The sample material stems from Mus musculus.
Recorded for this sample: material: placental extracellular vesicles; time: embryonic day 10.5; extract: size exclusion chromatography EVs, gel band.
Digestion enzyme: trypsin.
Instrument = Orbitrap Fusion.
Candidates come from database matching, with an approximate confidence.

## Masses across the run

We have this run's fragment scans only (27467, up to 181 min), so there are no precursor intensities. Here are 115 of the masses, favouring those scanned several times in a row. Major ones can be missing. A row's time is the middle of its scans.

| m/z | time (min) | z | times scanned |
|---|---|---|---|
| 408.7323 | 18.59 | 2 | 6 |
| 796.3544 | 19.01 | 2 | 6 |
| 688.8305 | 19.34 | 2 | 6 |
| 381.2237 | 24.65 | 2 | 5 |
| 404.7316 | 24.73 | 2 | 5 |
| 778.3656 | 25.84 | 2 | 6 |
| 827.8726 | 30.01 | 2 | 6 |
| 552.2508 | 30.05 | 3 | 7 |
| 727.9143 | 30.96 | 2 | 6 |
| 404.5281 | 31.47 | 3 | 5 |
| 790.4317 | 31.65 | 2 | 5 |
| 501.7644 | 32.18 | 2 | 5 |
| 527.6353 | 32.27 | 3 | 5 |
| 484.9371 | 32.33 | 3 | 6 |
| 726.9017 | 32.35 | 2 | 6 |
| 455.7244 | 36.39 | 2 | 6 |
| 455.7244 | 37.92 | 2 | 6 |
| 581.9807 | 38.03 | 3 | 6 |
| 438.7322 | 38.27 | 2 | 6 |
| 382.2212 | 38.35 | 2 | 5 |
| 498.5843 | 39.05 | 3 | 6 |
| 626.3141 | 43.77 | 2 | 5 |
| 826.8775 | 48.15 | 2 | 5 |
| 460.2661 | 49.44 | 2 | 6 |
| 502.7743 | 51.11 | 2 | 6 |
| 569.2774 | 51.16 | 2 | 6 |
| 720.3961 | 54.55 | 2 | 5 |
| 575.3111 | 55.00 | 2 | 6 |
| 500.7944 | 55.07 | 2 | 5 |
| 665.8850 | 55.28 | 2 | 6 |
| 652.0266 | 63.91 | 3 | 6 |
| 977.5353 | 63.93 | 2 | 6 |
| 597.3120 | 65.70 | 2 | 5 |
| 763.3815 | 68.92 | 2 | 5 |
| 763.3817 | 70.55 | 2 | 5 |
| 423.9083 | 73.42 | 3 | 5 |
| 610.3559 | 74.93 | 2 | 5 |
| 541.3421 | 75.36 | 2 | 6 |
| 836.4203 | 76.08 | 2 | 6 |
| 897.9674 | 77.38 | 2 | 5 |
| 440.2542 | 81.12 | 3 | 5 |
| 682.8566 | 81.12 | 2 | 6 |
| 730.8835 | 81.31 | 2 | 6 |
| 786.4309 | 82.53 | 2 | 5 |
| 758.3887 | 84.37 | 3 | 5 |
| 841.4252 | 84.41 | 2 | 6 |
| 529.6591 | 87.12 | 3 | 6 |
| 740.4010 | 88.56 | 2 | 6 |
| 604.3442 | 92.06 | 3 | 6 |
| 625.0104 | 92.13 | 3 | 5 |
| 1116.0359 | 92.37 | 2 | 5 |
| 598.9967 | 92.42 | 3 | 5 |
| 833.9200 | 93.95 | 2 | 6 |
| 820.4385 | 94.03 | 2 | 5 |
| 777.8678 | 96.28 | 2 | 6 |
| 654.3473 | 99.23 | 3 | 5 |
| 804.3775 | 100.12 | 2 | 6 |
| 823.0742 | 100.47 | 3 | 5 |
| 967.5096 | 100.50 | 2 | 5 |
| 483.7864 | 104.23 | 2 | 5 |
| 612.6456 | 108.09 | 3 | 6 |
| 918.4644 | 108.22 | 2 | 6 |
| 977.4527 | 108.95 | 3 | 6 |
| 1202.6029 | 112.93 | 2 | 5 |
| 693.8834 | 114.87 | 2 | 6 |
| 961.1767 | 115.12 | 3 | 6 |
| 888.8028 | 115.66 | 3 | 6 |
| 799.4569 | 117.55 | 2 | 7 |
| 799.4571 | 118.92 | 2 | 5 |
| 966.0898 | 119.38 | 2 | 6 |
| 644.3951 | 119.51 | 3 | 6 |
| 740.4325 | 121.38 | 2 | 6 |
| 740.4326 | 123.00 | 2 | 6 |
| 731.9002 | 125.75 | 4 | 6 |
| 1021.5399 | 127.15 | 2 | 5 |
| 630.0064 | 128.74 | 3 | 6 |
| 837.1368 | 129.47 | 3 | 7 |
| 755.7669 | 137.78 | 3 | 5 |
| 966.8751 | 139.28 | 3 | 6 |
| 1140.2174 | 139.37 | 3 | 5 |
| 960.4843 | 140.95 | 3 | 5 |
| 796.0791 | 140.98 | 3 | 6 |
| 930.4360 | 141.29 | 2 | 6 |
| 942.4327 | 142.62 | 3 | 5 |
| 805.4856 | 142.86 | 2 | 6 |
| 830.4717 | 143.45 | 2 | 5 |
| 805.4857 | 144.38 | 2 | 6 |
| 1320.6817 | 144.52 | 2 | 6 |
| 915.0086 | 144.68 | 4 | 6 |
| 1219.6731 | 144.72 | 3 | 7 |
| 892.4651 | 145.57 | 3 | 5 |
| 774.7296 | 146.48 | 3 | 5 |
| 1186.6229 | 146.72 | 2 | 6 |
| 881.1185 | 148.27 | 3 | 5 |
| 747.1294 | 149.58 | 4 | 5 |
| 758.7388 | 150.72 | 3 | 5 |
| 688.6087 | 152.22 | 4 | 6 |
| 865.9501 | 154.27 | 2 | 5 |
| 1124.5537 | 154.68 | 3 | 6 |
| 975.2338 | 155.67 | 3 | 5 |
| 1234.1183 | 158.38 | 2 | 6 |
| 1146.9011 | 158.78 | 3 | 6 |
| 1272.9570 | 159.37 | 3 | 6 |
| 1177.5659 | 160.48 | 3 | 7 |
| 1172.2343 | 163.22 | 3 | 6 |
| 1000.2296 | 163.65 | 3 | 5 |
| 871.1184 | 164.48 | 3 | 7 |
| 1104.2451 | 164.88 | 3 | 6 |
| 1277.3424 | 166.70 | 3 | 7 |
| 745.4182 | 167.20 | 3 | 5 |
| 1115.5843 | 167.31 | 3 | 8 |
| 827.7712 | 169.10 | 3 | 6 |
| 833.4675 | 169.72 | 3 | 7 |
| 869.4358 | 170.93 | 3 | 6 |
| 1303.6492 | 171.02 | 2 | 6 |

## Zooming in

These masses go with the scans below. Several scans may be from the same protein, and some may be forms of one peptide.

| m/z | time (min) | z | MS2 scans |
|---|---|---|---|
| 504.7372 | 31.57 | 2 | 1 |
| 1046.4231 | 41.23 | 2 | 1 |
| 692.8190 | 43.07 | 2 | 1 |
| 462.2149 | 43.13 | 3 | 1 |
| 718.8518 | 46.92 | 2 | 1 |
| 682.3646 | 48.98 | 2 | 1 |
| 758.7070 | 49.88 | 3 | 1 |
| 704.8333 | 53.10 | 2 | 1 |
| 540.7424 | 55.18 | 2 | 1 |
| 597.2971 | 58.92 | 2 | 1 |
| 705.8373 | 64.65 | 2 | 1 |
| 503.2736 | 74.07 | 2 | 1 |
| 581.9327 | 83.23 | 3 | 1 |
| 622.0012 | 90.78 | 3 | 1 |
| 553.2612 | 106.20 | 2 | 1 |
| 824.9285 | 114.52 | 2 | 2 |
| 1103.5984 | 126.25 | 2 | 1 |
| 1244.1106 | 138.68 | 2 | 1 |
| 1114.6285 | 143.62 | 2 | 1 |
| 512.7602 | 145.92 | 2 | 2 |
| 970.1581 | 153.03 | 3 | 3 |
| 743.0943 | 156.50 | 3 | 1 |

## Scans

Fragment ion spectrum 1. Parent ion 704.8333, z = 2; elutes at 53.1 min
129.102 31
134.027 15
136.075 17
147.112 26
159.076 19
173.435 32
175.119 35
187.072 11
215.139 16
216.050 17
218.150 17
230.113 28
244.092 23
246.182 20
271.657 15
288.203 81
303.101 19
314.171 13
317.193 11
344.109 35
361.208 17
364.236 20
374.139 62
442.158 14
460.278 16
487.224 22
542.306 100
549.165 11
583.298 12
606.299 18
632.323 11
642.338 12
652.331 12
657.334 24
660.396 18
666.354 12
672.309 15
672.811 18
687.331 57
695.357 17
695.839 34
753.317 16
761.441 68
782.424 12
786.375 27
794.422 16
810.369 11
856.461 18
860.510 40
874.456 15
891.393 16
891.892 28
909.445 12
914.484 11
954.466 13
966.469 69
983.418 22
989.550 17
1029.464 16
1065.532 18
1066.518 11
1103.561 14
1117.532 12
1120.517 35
Peak assignments: y1 +K = 147.112, y2 +V = 246.182, y3 +D = 361.208, y4 +V = 460.278, y6 +TV = 660.396, y7 +T = 761.441, y8 +V = 860.510, y9 +E = 989.550, b5 = 549.165, y1-H2O = 129.102, precursor-H2O 2+ = 695.839, int(VVD) = 314.171
Candidates:
1) SGC[+58.0055]NEVTTVVDVK, 90%
Protein: Secreted frizzled-related sequence protein 4 (Sfrp4, Q9Z1N6)

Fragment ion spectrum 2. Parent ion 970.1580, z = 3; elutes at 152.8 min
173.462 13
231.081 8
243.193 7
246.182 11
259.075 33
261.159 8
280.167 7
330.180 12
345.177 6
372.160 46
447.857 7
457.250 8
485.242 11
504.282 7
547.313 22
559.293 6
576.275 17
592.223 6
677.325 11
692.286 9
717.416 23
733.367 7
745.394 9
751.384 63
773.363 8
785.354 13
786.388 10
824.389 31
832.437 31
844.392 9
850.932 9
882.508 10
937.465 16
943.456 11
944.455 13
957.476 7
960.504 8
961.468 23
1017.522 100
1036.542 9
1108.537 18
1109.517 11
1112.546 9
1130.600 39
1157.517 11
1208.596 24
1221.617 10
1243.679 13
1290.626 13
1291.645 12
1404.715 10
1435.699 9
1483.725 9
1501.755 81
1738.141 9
Peak assignments: y2 +VK = 246.182, y5 +SDV = 547.313, y7 +GI = 717.416, y8 +N[+0.9840] = 832.437, y9 +Q = 960.504, y10 +G = 1017.522, y11 +L = 1130.600, y12 +I = 1243.679, y13 +C[+58.0055] = 1404.715, y14 +P = 1501.755, y14 2+ = 751.384, b5 = 504.282, b9 = 961.468, b10 +F = 1108.537, b11 +L = 1221.617, b8-H2O = 844.392, b9-H2O = 943.456, b12-H2O = 1290.626, b12-NH3 = 1291.645, int(PC[+58.0055]-CO) = 231.081, int(PC[+58.0055]) = 259.075, int(FL) = 261.159, int(PC[+58.0055]I) = 372.160, int(PC[+58.0055]IL) = 485.242, b9-H2O isotope = 944.455
Candidates:
1) GLYGINEDVFLSVPC[+58.0055]ILGQN[+0.9840]GISDVVK, 90%
Protein: L-lactate dehydrogenase A chain (Ldha, P06151)

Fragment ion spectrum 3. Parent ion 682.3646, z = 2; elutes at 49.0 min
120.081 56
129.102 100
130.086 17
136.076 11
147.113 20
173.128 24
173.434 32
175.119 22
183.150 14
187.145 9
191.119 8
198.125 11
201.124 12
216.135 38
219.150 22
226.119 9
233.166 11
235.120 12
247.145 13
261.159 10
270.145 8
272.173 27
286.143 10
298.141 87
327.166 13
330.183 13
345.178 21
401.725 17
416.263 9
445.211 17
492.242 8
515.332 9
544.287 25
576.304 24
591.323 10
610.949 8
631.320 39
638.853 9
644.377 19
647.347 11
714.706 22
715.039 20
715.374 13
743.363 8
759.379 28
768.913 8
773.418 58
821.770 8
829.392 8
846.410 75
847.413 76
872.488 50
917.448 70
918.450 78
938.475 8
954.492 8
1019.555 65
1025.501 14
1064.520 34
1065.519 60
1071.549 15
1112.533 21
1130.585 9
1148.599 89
Peak assignments: y1 +R = 175.119, y3 +IQ = 416.263, y4 +V = 515.332, y5 +E = 644.377, y6 +E = 773.418, y7 +V = 872.488, y8 +F = 1019.555, y9 +E = 1148.599, y10 2+ +K = 638.853, b2 +SK = 216.135, b3 +E = 345.178, b4 +F = 492.242, b5 +V = 591.323, y9-H2O = 1130.585, b2-H2O = 198.125, b3-H2O = 327.166, imm F = 120.081
Candidates:
1) SKEFVEEVIQR, 99%
Protein: von Willebrand factor (Vwf, Q8CIZ8)

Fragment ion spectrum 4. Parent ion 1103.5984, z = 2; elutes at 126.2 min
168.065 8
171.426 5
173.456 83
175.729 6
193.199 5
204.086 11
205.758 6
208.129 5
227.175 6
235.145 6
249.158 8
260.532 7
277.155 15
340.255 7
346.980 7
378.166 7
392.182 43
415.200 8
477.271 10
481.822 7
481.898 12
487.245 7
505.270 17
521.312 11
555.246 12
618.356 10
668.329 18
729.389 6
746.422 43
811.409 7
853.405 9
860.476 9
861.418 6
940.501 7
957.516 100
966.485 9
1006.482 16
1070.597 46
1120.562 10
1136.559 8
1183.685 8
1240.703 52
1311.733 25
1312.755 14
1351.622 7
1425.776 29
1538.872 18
Peak assignments: y4 = 521.312, y6 +PQ = 746.422, y7 +N = 860.476, y8 +P = 957.516, y9 +L = 1070.597, y10 +I = 1183.685, y11 +G = 1240.703, y12 +A = 1311.733, y13 +N = 1425.776, y14 +L = 1538.872, b3 +LDY = 392.182, b4 +L = 505.270, b5 +Y = 668.329, b8 +LNA = 966.485, y6-NH3 = 729.389, y8-NH3 = 940.501, b4-H2O = 487.245, b9-NH3 = 1006.482, a4 = 477.271, int(IL) = 227.175, int(YL-CO) = 249.158, int(YL) = 277.155, int(DYLY) = 555.246, y12 isotope = 1312.755
Candidates:
1) LDYLYLNAGILPNPQFNLK, 98%
Protein: 3-keto-steroid reductase/17-beta-hydroxysteroid dehydrogenase 7 (Hsd17b7, O88736)

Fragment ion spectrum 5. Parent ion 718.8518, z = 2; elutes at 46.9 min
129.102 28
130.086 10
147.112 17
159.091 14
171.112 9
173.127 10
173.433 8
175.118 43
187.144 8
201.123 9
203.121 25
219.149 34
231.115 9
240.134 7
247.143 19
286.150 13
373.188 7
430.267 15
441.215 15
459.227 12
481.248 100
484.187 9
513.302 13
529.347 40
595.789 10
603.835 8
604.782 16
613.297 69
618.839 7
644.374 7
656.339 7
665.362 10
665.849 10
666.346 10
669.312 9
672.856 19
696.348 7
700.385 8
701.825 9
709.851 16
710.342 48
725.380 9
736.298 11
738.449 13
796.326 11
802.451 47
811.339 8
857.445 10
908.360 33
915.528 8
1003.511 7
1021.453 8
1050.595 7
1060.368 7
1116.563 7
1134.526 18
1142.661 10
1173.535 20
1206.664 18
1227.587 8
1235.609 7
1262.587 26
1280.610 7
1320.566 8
Peak assignments: y1 +R = 175.118, y4 +IIQ = 529.347, y5 +D = 644.374, y7 2+ +C[+58.0055]R = 481.248, y9 2+ +ND = 595.789, y10 2+ +F = 669.312, b2 +VF = 247.143, b7 = 908.360, b8 +I = 1021.453, b9 +I = 1134.526, b10 +Q = 1262.587, y2-NH3 = 286.150, y9-NH3 = 1173.535, a2 = 219.149, precursor-H2O 2+ = 709.851, precursor-NH3 2+ = 710.342
Candidates:
1) VFNDC[+58.0055]RDIIQR, 90%
Protein: Guanine nucleotide-binding protein G(s) subunit alpha isoforms XLas (Gnas, Q6R0H7) (or a close relative)

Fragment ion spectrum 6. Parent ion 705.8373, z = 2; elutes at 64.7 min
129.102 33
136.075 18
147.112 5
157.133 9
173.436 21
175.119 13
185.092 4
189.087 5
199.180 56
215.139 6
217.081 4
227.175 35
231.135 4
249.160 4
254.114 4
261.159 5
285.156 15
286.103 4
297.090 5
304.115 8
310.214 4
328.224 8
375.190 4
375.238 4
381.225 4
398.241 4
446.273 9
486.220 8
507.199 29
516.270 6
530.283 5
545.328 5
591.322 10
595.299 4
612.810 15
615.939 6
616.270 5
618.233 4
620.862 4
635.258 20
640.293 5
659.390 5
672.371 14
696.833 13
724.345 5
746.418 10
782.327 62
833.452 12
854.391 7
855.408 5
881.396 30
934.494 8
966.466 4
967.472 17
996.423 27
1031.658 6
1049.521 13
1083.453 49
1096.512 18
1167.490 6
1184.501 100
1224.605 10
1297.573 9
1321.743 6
Peak assignments: y1 +R = 175.119, y4 +GC[+58.0055]N = 507.199, y5 +Q = 635.258, y6 +F = 782.327, y7 +V = 881.396, y8 +D = 996.423, y9 +S = 1083.453, y10 +T = 1184.501, b2 +IL = 227.175, b3 +T = 328.224, b5 +SD = 530.283, y5-NH3 = 618.233, y11-H2O 2+ = 640.293, b3-H2O = 310.214, a2 = 199.180, precursor-H2O 2+ = 696.833, int(TS) = 189.087, int(LT) = 215.139, int(TSD-H2O) = 286.103, int(TSD) = 304.115
Candidates:
1) ILTSDVFQGC[+58.0055]NR, 90%
Protein: von Willebrand factor (Vwf, Q8CIZ8)

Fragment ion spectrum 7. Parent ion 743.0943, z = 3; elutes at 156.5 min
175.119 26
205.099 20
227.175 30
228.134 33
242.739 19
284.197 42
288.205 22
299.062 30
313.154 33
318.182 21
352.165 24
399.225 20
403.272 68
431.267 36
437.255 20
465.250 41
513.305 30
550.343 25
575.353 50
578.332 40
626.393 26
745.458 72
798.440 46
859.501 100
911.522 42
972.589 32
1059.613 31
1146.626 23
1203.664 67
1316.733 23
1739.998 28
Peak assignments: y1 +R = 175.119, y2 +I = 288.205, y5 +SSL = 575.353, y7 +GL = 745.458, y8 +N = 859.501, y9 +I = 972.589, y10 +S = 1059.613, y11 +S = 1146.626, y12 +G = 1203.664, y13 +L = 1316.733, b2 +VQ = 228.134, b5 +ITA = 513.305, b6 +I = 626.393, b8 +GD = 798.440, b9 +I = 911.522, b18 = 1739.998, int(IL) = 227.175, int(ILG) = 284.197, int(IGDI) = 399.225
Candidates:
1) VQITAIGDILGSSINGLSSLIR, 99%
Protein: CD109 antigen (Cd109, Q8R422)

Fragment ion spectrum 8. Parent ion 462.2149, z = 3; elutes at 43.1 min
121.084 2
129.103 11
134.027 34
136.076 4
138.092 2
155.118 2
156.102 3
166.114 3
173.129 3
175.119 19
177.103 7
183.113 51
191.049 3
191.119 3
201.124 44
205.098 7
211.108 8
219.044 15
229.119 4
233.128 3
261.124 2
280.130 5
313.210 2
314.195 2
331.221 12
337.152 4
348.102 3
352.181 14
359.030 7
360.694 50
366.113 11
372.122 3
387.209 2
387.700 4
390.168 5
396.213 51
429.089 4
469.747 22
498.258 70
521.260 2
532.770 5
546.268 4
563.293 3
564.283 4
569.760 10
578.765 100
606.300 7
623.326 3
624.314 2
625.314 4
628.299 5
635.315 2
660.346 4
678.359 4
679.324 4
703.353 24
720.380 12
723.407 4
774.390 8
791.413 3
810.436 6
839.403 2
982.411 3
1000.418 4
Peak assignments: y1 +R = 175.119, y2 +R = 331.221, y2 2+ = 166.114, y4 +YE = 623.326, y5 +P = 720.380, y5 2+ = 360.694, y6 +A = 791.413, y6 2+ = 396.213, y7 2+ +F = 469.747, y8 2+ +G = 498.258, y9 2+ +C[+58.0055] = 578.765, y10 2+ +V = 628.299, b2 +EV = 229.119, y2-H2O = 313.210, y2-NH3 = 314.195, y4-NH3 = 606.300, y5-NH3 = 703.353, y5-NH3 2+ = 352.181, y6-NH3 = 774.390, y6-H2O 2+ = 387.209, y6-NH3 2+ = 387.700, y9-H2O 2+ = 569.760, b2-H2O = 211.108, b3-H2O = 372.122, a2 = 201.124, int(GF-CO) = 177.103, int(C[+58.0055]G-CO) = 191.049, int(GF) = 205.098, int(C[+58.0055]G) = 219.044, int(PY-CO) = 233.128, int(PY) = 261.124, int(C[+58.0055]GF) = 366.113, int(PYE) = 390.168, int(PYER) = 546.268, imm Y = 136.076
Candidates:
1) EVC[+58.0055]GFAPYERR, 90%
Protein: Large ribosomal subunit protein eL36 (Rpl36, P47964)

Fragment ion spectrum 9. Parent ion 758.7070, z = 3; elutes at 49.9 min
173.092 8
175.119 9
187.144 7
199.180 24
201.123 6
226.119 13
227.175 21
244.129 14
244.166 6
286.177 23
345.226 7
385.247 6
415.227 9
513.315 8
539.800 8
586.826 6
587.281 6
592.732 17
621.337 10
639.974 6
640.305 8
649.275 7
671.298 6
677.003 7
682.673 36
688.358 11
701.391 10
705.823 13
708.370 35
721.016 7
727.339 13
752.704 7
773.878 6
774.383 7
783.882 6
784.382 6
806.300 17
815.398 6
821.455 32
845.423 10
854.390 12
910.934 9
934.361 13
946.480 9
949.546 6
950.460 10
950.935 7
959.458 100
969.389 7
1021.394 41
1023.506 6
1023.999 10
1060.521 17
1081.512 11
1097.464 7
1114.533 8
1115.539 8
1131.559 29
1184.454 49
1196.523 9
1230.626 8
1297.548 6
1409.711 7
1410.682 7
Peak assignments: y1 +R = 175.119, y3 +AV = 345.226, y5 +FE = 621.337, y6 +S = 708.370, y7 +L = 821.455, y8 +K = 949.546, y9 2+ +E = 539.800, y12 +SED = 1409.711, y13 2+ +H = 773.878, y14 2+ +C[+58.0055] = 854.390, y15 2+ +L = 910.934, y16 2+ +P = 959.458, y16 3+ = 639.974, y17 2+ +K = 1023.506, y17 3+ = 682.673, y18 3+ +D = 721.016, b9 = 1081.512, b10 +D = 1196.523, b12 2+ +EK = 727.339, b13 2+ +L = 783.882, y16-H2O 2+ = 950.460, y16-NH3 2+ = 950.935, a2 = 201.123, precursor-H2O 3+ = 752.704, y16 3+ isotope = 640.305, y13 2+ isotope = 774.383, b13 2+ isotope = 784.382, y17 2+ isotope = 1023.999
Candidates:
1) IDKPLC[+58.0055]HSEDEKLSFEAVR, 90%
Protein: Stromal interaction molecule 1 (Stim1, P70302)

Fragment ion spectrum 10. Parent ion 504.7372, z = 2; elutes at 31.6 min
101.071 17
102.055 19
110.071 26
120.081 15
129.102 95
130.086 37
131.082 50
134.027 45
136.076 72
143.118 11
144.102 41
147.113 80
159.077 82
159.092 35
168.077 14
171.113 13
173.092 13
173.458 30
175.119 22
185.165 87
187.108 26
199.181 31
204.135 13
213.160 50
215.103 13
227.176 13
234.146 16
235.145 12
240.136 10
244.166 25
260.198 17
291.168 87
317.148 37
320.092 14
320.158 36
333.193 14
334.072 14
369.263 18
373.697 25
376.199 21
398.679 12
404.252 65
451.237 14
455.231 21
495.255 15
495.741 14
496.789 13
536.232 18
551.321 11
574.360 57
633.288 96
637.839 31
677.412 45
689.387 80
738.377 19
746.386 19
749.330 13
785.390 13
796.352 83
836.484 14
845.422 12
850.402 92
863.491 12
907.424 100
Peak assignments: y1 +K = 147.113, y2 +S = 234.146, y3 +G = 291.168, y4 +I = 404.252, y6 +GI = 574.360, y7 +D = 689.387, y8 +C[+58.0055] = 850.402, y9 +G = 907.424, b2 +TG = 159.077, b3 +C[+58.0055] = 320.092, y1-H2O = 129.102, y1-NH3 = 130.086, a2 = 131.082, int(GC[+58.0055]D) = 334.072
Candidates:
1) TGC[+58.0055]DGIIGSK, 90%
Protein: A disintegrin and metalloproteinase with thrombospondin motifs 5 (Adamts5, Q9R001)

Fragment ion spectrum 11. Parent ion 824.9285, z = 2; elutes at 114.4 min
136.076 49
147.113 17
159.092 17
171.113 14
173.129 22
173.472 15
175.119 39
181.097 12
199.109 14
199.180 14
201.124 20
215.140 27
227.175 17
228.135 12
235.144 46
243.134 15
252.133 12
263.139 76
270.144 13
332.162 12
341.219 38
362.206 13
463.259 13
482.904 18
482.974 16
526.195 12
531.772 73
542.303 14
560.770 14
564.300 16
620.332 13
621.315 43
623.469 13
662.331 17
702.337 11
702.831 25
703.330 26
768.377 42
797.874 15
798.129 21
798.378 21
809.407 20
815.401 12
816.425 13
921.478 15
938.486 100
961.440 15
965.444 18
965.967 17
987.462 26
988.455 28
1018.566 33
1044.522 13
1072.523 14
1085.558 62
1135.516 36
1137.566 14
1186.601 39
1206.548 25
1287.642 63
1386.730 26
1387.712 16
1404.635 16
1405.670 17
Peak assignments: y1 +R = 175.119, y6 = 621.315, y7 +F = 768.377, y9 +LG = 938.486, y11 +TF = 1186.601, y12 +T = 1287.642, y13 +V = 1386.730, b2 +VY = 263.139, b3 +V = 362.206, b4 +T = 463.259, b5 +T = 564.300, b10 = 1085.558, y9-NH3 = 921.478, a2 = 235.144, precursor-NH3 2+ = 816.425, int(LG) = 171.113, int(VT-CO) = 173.129, int(VT) = 201.124, imm Y = 136.076, y13 isotope = 1387.712
Candidates:
1) VYVTTFLGFGGNFAR, 99%
Protein: Ectonucleoside triphosphate diphosphohydrolase 7 (Entpd7, Q3TCT4)

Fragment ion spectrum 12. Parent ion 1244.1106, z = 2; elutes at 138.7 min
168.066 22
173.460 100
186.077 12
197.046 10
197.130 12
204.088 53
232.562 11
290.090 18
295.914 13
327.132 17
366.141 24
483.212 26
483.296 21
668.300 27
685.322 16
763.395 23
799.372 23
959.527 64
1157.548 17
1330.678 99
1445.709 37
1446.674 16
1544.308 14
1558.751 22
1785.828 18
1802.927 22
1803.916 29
Peak assignments: y7 = 763.395, y9 +PV = 959.527, y12 +PC[+58.0055]L = 1330.678, y13 +D = 1445.709, y14 +L = 1558.751, y16 +PF = 1802.927, b7 = 685.322, b11 = 1157.548, b7-NH3 = 668.300, int(PV) = 197.130, int(PDN) = 327.132, y16 isotope = 1803.916
Candidates:
1) TGLSPDNPFLDPC[+58.0055]LPVGLTDMVK, 90%
Protein: Ectonucleoside triphosphate diphosphohydrolase 7 (Entpd7, Q3TCT4)

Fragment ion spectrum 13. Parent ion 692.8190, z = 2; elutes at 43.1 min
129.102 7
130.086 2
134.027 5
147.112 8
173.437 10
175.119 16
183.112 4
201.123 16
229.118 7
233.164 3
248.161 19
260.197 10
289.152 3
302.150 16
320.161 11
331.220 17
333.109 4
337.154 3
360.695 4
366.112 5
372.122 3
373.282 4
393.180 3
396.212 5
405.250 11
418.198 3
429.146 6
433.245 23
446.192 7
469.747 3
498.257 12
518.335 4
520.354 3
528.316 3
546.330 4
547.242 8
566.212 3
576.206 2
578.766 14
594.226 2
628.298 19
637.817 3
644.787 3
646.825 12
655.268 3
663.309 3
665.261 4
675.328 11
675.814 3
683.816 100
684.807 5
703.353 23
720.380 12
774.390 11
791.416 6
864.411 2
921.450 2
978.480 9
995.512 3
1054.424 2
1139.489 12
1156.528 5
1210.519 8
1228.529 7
Same neutral mass as scan 8, at another charge and at about the same time. Shared peaks include scan 8's y5, y5 2+, y6, y6 2+, y7 2+, y8 2+, y9 2+ and y10 2+.
Peak assignments: y1 +R = 175.119, y2 +R = 331.220, y5 +PYE = 720.380, y5 2+ = 360.695, y6 +A = 791.416, y6 2+ = 396.212, y7 2+ +F = 469.747, y8 +G = 995.512, y8 2+ = 498.257, y9 +C[+58.0055] = 1156.528, y9 2+ = 578.766, y10 2+ +V = 628.298, b2 +EV = 229.118, b5 +C[+58.0055]GF = 594.226, b6 +A = 665.261, b9 +PYE = 1054.424, b10 +R = 1210.519, y5-NH3 = 703.353, y6-NH3 = 774.390, y7-NH3 = 921.450, y8-NH3 = 978.480, y9-NH3 = 1139.489, b3-H2O = 372.122, b4-H2O = 429.146, a2 = 201.123, precursor-H2O 2+ = 683.816, int(C[+58.0055]GF) = 366.112
Candidates:
1) EVC[+58.0055]GFAPYERR, 90%
Protein: Large ribosomal subunit protein eL36 (Rpl36, P47964)

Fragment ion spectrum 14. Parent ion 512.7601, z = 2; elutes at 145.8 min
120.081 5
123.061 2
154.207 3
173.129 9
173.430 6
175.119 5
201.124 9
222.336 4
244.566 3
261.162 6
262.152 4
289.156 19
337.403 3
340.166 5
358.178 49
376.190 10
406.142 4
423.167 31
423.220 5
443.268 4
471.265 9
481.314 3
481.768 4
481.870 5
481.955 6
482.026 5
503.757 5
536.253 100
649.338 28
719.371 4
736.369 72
Peak assignments: y1 +R = 175.119, y5 = 649.338, b3 +DFL = 376.190, b3-H2O = 358.178, precursor-H2O 2+ = 503.757, imm F = 120.081
Candidates:
1) DFLC[+58.0055]ISLR, 85%
Protein: F-box only protein 38 (Fbxo38, Q8BMI0)

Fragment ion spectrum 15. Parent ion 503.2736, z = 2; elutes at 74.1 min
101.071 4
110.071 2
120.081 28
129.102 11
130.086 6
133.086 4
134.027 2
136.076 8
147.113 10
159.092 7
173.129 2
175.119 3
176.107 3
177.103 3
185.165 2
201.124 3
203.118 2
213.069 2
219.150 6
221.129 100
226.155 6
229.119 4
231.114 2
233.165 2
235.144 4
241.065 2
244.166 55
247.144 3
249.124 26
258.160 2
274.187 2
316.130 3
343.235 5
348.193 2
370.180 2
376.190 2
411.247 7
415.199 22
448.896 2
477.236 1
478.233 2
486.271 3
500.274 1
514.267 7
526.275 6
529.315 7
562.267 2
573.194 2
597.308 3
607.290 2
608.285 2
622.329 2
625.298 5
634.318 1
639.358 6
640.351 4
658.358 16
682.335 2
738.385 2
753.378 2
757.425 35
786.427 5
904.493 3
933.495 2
Peak assignments: y1 +K = 147.113, y2 +P = 244.166, y3 +V = 343.235, y4 +W = 529.315, y5 +E = 658.358, y6 +V = 757.425, y7 +F = 904.493, b2 +TF = 249.124, b3 +V = 348.193, b4 +E = 477.236, y1-H2O = 129.102, y1-NH3 = 130.086, y2-H2O = 226.155, y5-H2O = 640.351, b2-H2O = 231.114, a2 = 221.129, int(VE-CO) = 201.124, int(FV-CO) = 219.150, int(VE) = 229.119, int(FV) = 247.144, int(EW) = 316.130, int(FVE) = 376.190, int(VEW) = 415.199, int(VEWV) = 514.267, int(FVEW) = 562.267, imm F = 120.081, imm W = 159.092
Candidates:
1) TFVEWVPK, 99%
Protein: A disintegrin and metalloproteinase with thrombospondin motifs 5 (Adamts5, Q9R001)

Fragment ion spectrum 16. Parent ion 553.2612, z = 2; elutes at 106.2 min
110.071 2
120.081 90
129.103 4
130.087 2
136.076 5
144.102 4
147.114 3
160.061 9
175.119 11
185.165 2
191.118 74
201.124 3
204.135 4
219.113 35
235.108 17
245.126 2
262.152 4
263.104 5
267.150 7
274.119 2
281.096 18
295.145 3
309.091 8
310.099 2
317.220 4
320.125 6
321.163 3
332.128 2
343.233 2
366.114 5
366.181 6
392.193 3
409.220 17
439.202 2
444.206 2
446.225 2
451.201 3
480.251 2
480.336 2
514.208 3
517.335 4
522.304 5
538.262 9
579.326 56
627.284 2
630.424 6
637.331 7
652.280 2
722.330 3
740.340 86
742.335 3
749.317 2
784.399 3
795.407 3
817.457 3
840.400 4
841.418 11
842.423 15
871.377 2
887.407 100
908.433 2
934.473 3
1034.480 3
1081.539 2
Peak assignments: y1 +R = 175.119, y2 +S = 262.152, y3 +F = 409.220, y4 +I = 522.304, y5 +G = 579.326, y6 +C[+58.0055] = 740.340, y7 +F = 887.407, y7 2+ = 444.206, y8 +F = 1034.480, b2 +AF = 219.113, b3 +F = 366.181, y2-NH3 = 245.126, y3-NH3 = 392.193, y6-H2O = 722.330, a2 = 191.118, int(FS) = 235.108, int(FF-CO) = 267.150, int(FC[+58.0055]-CO) = 281.096, int(FF) = 295.145, int(FC[+58.0055]) = 309.091, int(C[+58.0055]GI) = 332.128, int(FC[+58.0055]G) = 366.114, imm F = 120.081, int(FC[+58.0055]) isotope = 310.099
Candidates:
1) AFFC[+58.0055]GIFSR, 90%
Protein: 3-keto-steroid reductase/17-beta-hydroxysteroid dehydrogenase 7 (Hsd17b7, O88736)

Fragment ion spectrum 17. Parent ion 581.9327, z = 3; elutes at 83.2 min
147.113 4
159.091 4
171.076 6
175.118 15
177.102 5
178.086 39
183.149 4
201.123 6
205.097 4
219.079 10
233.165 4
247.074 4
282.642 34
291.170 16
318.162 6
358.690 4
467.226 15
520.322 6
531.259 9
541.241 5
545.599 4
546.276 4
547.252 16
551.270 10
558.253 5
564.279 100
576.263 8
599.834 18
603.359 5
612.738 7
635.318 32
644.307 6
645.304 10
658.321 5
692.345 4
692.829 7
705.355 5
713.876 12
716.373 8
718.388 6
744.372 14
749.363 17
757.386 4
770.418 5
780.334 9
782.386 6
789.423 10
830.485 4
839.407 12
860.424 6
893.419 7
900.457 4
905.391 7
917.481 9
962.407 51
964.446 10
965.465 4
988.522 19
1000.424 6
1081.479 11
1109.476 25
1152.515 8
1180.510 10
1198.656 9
Peak assignments: y1 +R = 175.118, y3 +YE = 467.226, y4 +P = 564.279, y4 2+ = 282.642, y5 +A = 635.318, y5 2+ = 318.162, y6 +F = 782.386, y7 +G = 839.407, y8 +C[+58.0055] = 1000.424, y11 2+ +REV = 692.829, y12 2+ +I = 749.363, b2 +DM = 247.074, b5 +IRE = 645.304, b6 +V = 744.372, b7 +C[+58.0055] = 905.391, b8 +G = 962.407, b9 +F = 1109.476, b10 +A = 1180.510, y4-H2O = 546.276, y4-NH3 = 547.252, y9-H2O = 1081.479, y9-H2O 2+ = 541.241, a2 = 219.079, a6 = 716.373, a10 = 1152.515, precursor-NH3 3+ = 576.263, int(GF-CO) = 177.102, int(GF) = 205.097
Candidates:
1) DMIREVC[+58.0055]GFAPYER, 90%
Protein: Large ribosomal subunit protein eL36 (Rpl36, P47964)

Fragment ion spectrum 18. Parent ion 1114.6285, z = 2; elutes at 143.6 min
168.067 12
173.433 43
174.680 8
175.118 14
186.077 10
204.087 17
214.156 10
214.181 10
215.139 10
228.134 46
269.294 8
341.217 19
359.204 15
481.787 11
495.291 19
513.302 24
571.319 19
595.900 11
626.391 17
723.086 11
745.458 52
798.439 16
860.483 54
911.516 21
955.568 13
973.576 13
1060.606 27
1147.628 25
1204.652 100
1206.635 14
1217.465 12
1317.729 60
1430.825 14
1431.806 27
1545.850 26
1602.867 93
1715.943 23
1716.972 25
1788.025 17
Relative to scan 7, this peptide measures about 0.98 Da heavier. Recurring here: scan 7's b2, b5, b6, b8, b9, y1 and y7. Moved by the same mass: scan 7's y8 to 860.483, y9 to 973.576, y10 to 1060.606, y11 to 1147.628, y12 to 1204.652.
Peak assignments: y1 +R = 175.118, y7 = 745.458, y8 +N[Deamidated] = 860.483, y9 +I = 973.576, y10 +S = 1060.606, y11 +S = 1147.628, y12 +G = 1204.652, y13 +L = 1317.729, y14 +I = 1430.825, y15 +D = 1545.850, y16 +G = 1602.867, y17 +I = 1715.943, b2 +VQ = 228.134, b3 +I = 341.217, b5 +TA = 513.302, b6 +I = 626.391, b8 +GD = 798.439, b9 +I = 911.516, y9-H2O = 955.568, b5-H2O = 495.291, int(IT) = 215.139, y17 isotope = 1716.972
Candidates:
1) VQITAIGDILGSSIN[Deamidated]GLSSLIR, 99%
Protein: CD109 antigen (Cd109, Q8R422)

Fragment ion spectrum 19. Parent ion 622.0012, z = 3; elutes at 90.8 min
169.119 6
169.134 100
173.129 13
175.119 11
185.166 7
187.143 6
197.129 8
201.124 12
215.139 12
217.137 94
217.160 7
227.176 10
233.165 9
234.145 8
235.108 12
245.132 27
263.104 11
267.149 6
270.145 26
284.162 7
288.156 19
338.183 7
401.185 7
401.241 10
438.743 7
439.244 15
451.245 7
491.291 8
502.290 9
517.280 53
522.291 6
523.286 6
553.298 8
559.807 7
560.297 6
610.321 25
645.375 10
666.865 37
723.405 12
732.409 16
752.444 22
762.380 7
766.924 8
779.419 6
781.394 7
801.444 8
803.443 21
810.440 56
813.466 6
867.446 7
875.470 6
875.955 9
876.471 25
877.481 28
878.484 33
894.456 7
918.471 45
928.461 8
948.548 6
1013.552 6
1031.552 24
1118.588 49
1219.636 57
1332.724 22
Peak assignments: y2 +SK = 234.145, y4 +PW = 517.280, y6 +SK = 732.409, y7 +A = 803.443, y8 +D = 918.471, y9 +I = 1031.552, y10 +S = 1118.588, y11 2+ +T = 610.321, y12 +L = 1332.724, y12 2+ = 666.865, y13 2+ +I = 723.405, y14 2+ +S = 766.924, y15 2+ +S = 810.440, y16 2+ +M = 875.955, b2 +LM = 245.132, b12 = 1219.636, y9-H2O = 1013.552, y16-NH3 2+ = 867.446, b4-H2O = 401.185, a2 = 217.137, int(SI-CO) = 173.129, int(LT-CO) = 187.143, int(LT-H2O) = 197.129, int(SI) = 201.124, int(LT) = 215.139, int(IL) = 227.176, int(SSI-H2O) = 270.145, int(SSI) = 288.156, int(SSIL) = 401.241
Candidates:
1) LMSSILTSIDASKPWSK, 99%
Protein: A disintegrin and metalloproteinase with thrombospondin motifs 5 (Adamts5, Q9R001)

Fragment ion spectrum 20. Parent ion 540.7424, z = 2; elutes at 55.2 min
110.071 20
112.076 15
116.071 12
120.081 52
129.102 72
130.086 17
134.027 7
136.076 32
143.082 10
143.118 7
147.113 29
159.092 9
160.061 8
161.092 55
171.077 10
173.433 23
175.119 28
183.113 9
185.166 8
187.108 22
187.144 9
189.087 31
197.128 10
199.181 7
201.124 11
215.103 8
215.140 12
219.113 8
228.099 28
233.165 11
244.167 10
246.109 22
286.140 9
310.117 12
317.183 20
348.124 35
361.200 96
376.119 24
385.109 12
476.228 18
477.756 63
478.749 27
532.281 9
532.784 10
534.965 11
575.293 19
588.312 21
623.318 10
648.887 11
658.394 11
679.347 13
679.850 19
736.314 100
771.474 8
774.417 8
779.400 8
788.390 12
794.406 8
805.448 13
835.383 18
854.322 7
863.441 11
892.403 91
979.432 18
Peak assignments: y1 +R = 175.119, y2 +W = 361.200, y3 +D = 476.228, y4 +V = 575.293, y5 +C[+58.0055] = 736.314, y6 +V = 835.383, y7 +G = 892.403, y8 +S = 979.432, b2 +TS = 189.087, b3 +G = 246.109, b2-H2O = 171.077, b3-H2O = 228.099, a2 = 161.092, int(C[+58.0055]VD) = 376.119, imm W = 159.092
Candidates:
1) TSGVC[+58.0055]VDWR, 90%
Protein: von Willebrand factor (Vwf, Q8CIZ8)

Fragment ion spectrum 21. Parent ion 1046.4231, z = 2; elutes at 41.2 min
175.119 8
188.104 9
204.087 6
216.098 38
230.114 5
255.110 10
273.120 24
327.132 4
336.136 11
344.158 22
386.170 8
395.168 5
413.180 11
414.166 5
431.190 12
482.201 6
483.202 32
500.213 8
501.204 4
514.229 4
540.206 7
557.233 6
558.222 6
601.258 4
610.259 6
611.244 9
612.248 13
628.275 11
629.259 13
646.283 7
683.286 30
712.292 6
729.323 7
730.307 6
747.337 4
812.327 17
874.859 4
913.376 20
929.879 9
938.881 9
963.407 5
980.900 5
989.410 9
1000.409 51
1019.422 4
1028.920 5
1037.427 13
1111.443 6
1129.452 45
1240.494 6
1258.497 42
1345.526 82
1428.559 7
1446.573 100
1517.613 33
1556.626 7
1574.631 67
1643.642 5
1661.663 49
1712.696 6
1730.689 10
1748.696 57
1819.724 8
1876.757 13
Peak assignments: y1 +R = 175.119, y2 +C[+58.0055] = 336.136, y3 +F = 483.202, y4 +E = 612.248, y5 +A = 683.286, y6 +E = 812.327, y7 +T = 913.376, y8 +S = 1000.409, y9 +E = 1129.452, y10 +E = 1258.497, y11 +S = 1345.526, y12 +T = 1446.573, y13 +A = 1517.613, y14 +G = 1574.631, y15 +S = 1661.663, y16 +S = 1748.696, y16 2+ = 874.859, y17 +A = 1819.724, y18 +G = 1876.757, y18 2+ = 938.881, y19 2+ +T = 989.410, b2 +NT = 216.098, b3 +G = 273.120, b4 +A = 344.158, b5 +S = 431.190, b8 +SGA = 646.283, b9 +T = 747.337, b11 +SE = 963.407, y9-H2O = 1111.443, y10-H2O = 1240.494, y12-H2O = 1428.559, y14-H2O = 1556.626, y15-H2O = 1643.642, y16-H2O = 1730.689, y18-H2O 2+ = 929.879, y19-NH3 2+ = 980.900, b3-H2O = 255.110, b4-NH3 = 327.132, b5-H2O = 413.180, b5-NH3 = 414.166, b6-H2O = 500.213, b7-H2O = 557.233, b7-NH3 = 558.222, b8-H2O = 628.275, b8-NH3 = 629.259, b9-H2O = 729.323, b9-NH3 = 730.307, a2 = 188.104, precursor-H2O 2+ = 1037.427, int(TGA) = 230.114
Candidates:
1) NTGASSGATSEESTEAEFC[+58.0055]R, 90%
Protein: Stromal interaction molecule 1 (Stim1, P70302)

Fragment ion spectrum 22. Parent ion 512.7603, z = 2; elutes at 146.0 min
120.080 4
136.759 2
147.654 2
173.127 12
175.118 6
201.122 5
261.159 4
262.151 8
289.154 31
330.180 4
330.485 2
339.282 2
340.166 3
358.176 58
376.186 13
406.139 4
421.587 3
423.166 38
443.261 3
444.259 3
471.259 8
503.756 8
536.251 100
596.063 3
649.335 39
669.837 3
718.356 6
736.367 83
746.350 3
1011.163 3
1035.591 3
The same precursor as scan 14 and at about the same time. Recurring here: that scan's b3, y1 and y5.
Peak assignments: y1 +R = 175.118, y5 = 649.335, b3 +DFL = 376.186, b3-H2O = 358.176, precursor-H2O 2+ = 503.756, imm F = 120.080
Candidates:
1) DFLC[+58.0055]ISLR, 75%
2) DFLIC[+58.0055]SLR, 15%
Protein: F-box only protein 38 (Fbxo38, Q8BMI0), if the peptide is right

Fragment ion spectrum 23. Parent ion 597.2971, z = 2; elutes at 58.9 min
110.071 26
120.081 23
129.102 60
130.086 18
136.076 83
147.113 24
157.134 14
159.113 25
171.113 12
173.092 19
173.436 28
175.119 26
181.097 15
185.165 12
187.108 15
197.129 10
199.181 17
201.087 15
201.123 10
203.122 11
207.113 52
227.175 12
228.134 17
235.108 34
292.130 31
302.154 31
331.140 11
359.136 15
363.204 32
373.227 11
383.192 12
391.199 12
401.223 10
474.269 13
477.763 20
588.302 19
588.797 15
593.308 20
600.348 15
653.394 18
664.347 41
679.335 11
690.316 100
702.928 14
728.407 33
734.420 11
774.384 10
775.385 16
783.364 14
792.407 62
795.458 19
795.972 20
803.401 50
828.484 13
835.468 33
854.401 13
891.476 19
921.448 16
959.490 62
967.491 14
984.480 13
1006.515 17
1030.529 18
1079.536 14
Peak assignments: y1 +K = 147.113, y6 = 690.316, y7 +L = 803.401, y9 +GV = 959.490, y10 +A = 1030.529, b2 +YA = 235.108, b3 +G = 292.130, b4 +V = 391.199, y1-H2O = 129.102, y1-NH3 = 130.086, a2 = 207.113, a4 = 363.204, int(AGV) = 228.134, int(PADV) = 383.192, imm Y = 136.076
Candidates:
1) YAGVLPADVC[+58.0055]K, 90%
Protein: A disintegrin and metalloproteinase with thrombospondin motifs 5 (Adamts5, Q9R001)

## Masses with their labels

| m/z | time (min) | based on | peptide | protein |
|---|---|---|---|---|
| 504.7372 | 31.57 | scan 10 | TGC[+58.0055]DGIIGSK | Adamts5 |
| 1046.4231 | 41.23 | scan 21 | NTGASSGATSEESTEAEFC[+58.0055]R | Stim1 |
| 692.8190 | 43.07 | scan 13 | EVC[+58.0055]GFAPYERR | Rpl36 |
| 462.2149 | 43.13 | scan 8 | EVC[+58.0055]GFAPYERR | Rpl36 |
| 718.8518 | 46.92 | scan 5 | VFNDC[+58.0055]RDIIQR | Gnas (or a close relative) |
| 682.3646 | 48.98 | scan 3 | SKEFVEEVIQR | Vwf |
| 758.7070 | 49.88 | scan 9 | IDKPLC[+58.0055]HSEDEKLSFEAVR | Stim1 |
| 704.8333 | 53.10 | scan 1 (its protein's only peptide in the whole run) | SGC[+58.0055]NEVTTVVDVK | Sfrp4 (rests on one peptide) |
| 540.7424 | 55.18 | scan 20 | TSGVC[+58.0055]VDWR | Vwf |
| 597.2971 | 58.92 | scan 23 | YAGVLPADVC[+58.0055]K | Adamts5 |
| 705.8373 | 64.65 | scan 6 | ILTSDVFQGC[+58.0055]NR | Vwf |
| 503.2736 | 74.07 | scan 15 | TFVEWVPK | Adamts5 |
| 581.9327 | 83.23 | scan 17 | DMIREVC[+58.0055]GFAPYER | Rpl36 |
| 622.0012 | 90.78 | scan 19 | LMSSILTSIDASKPWSK | Adamts5 |
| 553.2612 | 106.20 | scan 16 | AFFC[+58.0055]GIFSR | Hsd17b7 |
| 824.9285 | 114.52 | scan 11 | VYVTTFLGFGGNFAR | Entpd7 |
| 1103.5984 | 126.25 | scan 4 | LDYLYLNAGILPNPQFNLK | Hsd17b7 |
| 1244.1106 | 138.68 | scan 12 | TGLSPDNPFLDPC[+58.0055]LPVGLTDMVK | Entpd7 |
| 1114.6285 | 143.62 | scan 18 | VQITAIGDILGSSIN[Deamidated]GLSSLIR | Cd109 |
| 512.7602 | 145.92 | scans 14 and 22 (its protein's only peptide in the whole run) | DFLC[+58.0055]ISLR | Fbxo38 (rests on one peptide) |
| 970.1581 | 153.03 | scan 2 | GLYGINEDVFLSVPC[+58.0055]ILGQN[+0.9840]GISDVVK | Ldha |
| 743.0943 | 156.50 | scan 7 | VQITAIGDILGSSINGLSSLIR | Cd109 |

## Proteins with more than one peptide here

- Scans 3, 6 and 20: 3 peptides of von Willebrand factor (Vwf, Q8CIZ8). These scans cover residues 1062-1073, 1517-1527 and 2186-2194 of its 2813 residues.
- Scans 4 and 16: 2 peptides of 3-keto-steroid reductase/17-beta-hydroxysteroid dehydrogenase 7 (Hsd17b7, O88736). These scans cover residues 84-111 of its 334 residues.
- Scans 8, 13 and 17: 2 peptides of Large ribosomal subunit protein eL36 (Rpl36, P47964). These scans cover residues 42-56 of its 105 residues.
- Scans 9 and 21: 2 peptides of Stromal interaction molecule 1 (Stim1, P70302). These scans cover residues 31-69 of its 685 residues.
- Scans 10, 15, 19 and 23: 4 peptides of A disintegrin and metalloproteinase with thrombospondin motifs 5 (Adamts5, Q9R001). These scans cover residues 438-454, 648-666 and 706-715 of its 930 residues.
- Scans 11 and 12: 2 peptides of Ectonucleoside triphosphate diphosphohydrolase 7 (Entpd7, Q3TCT4). These scans cover residues 307-321 and 343-365 of its 606 residues.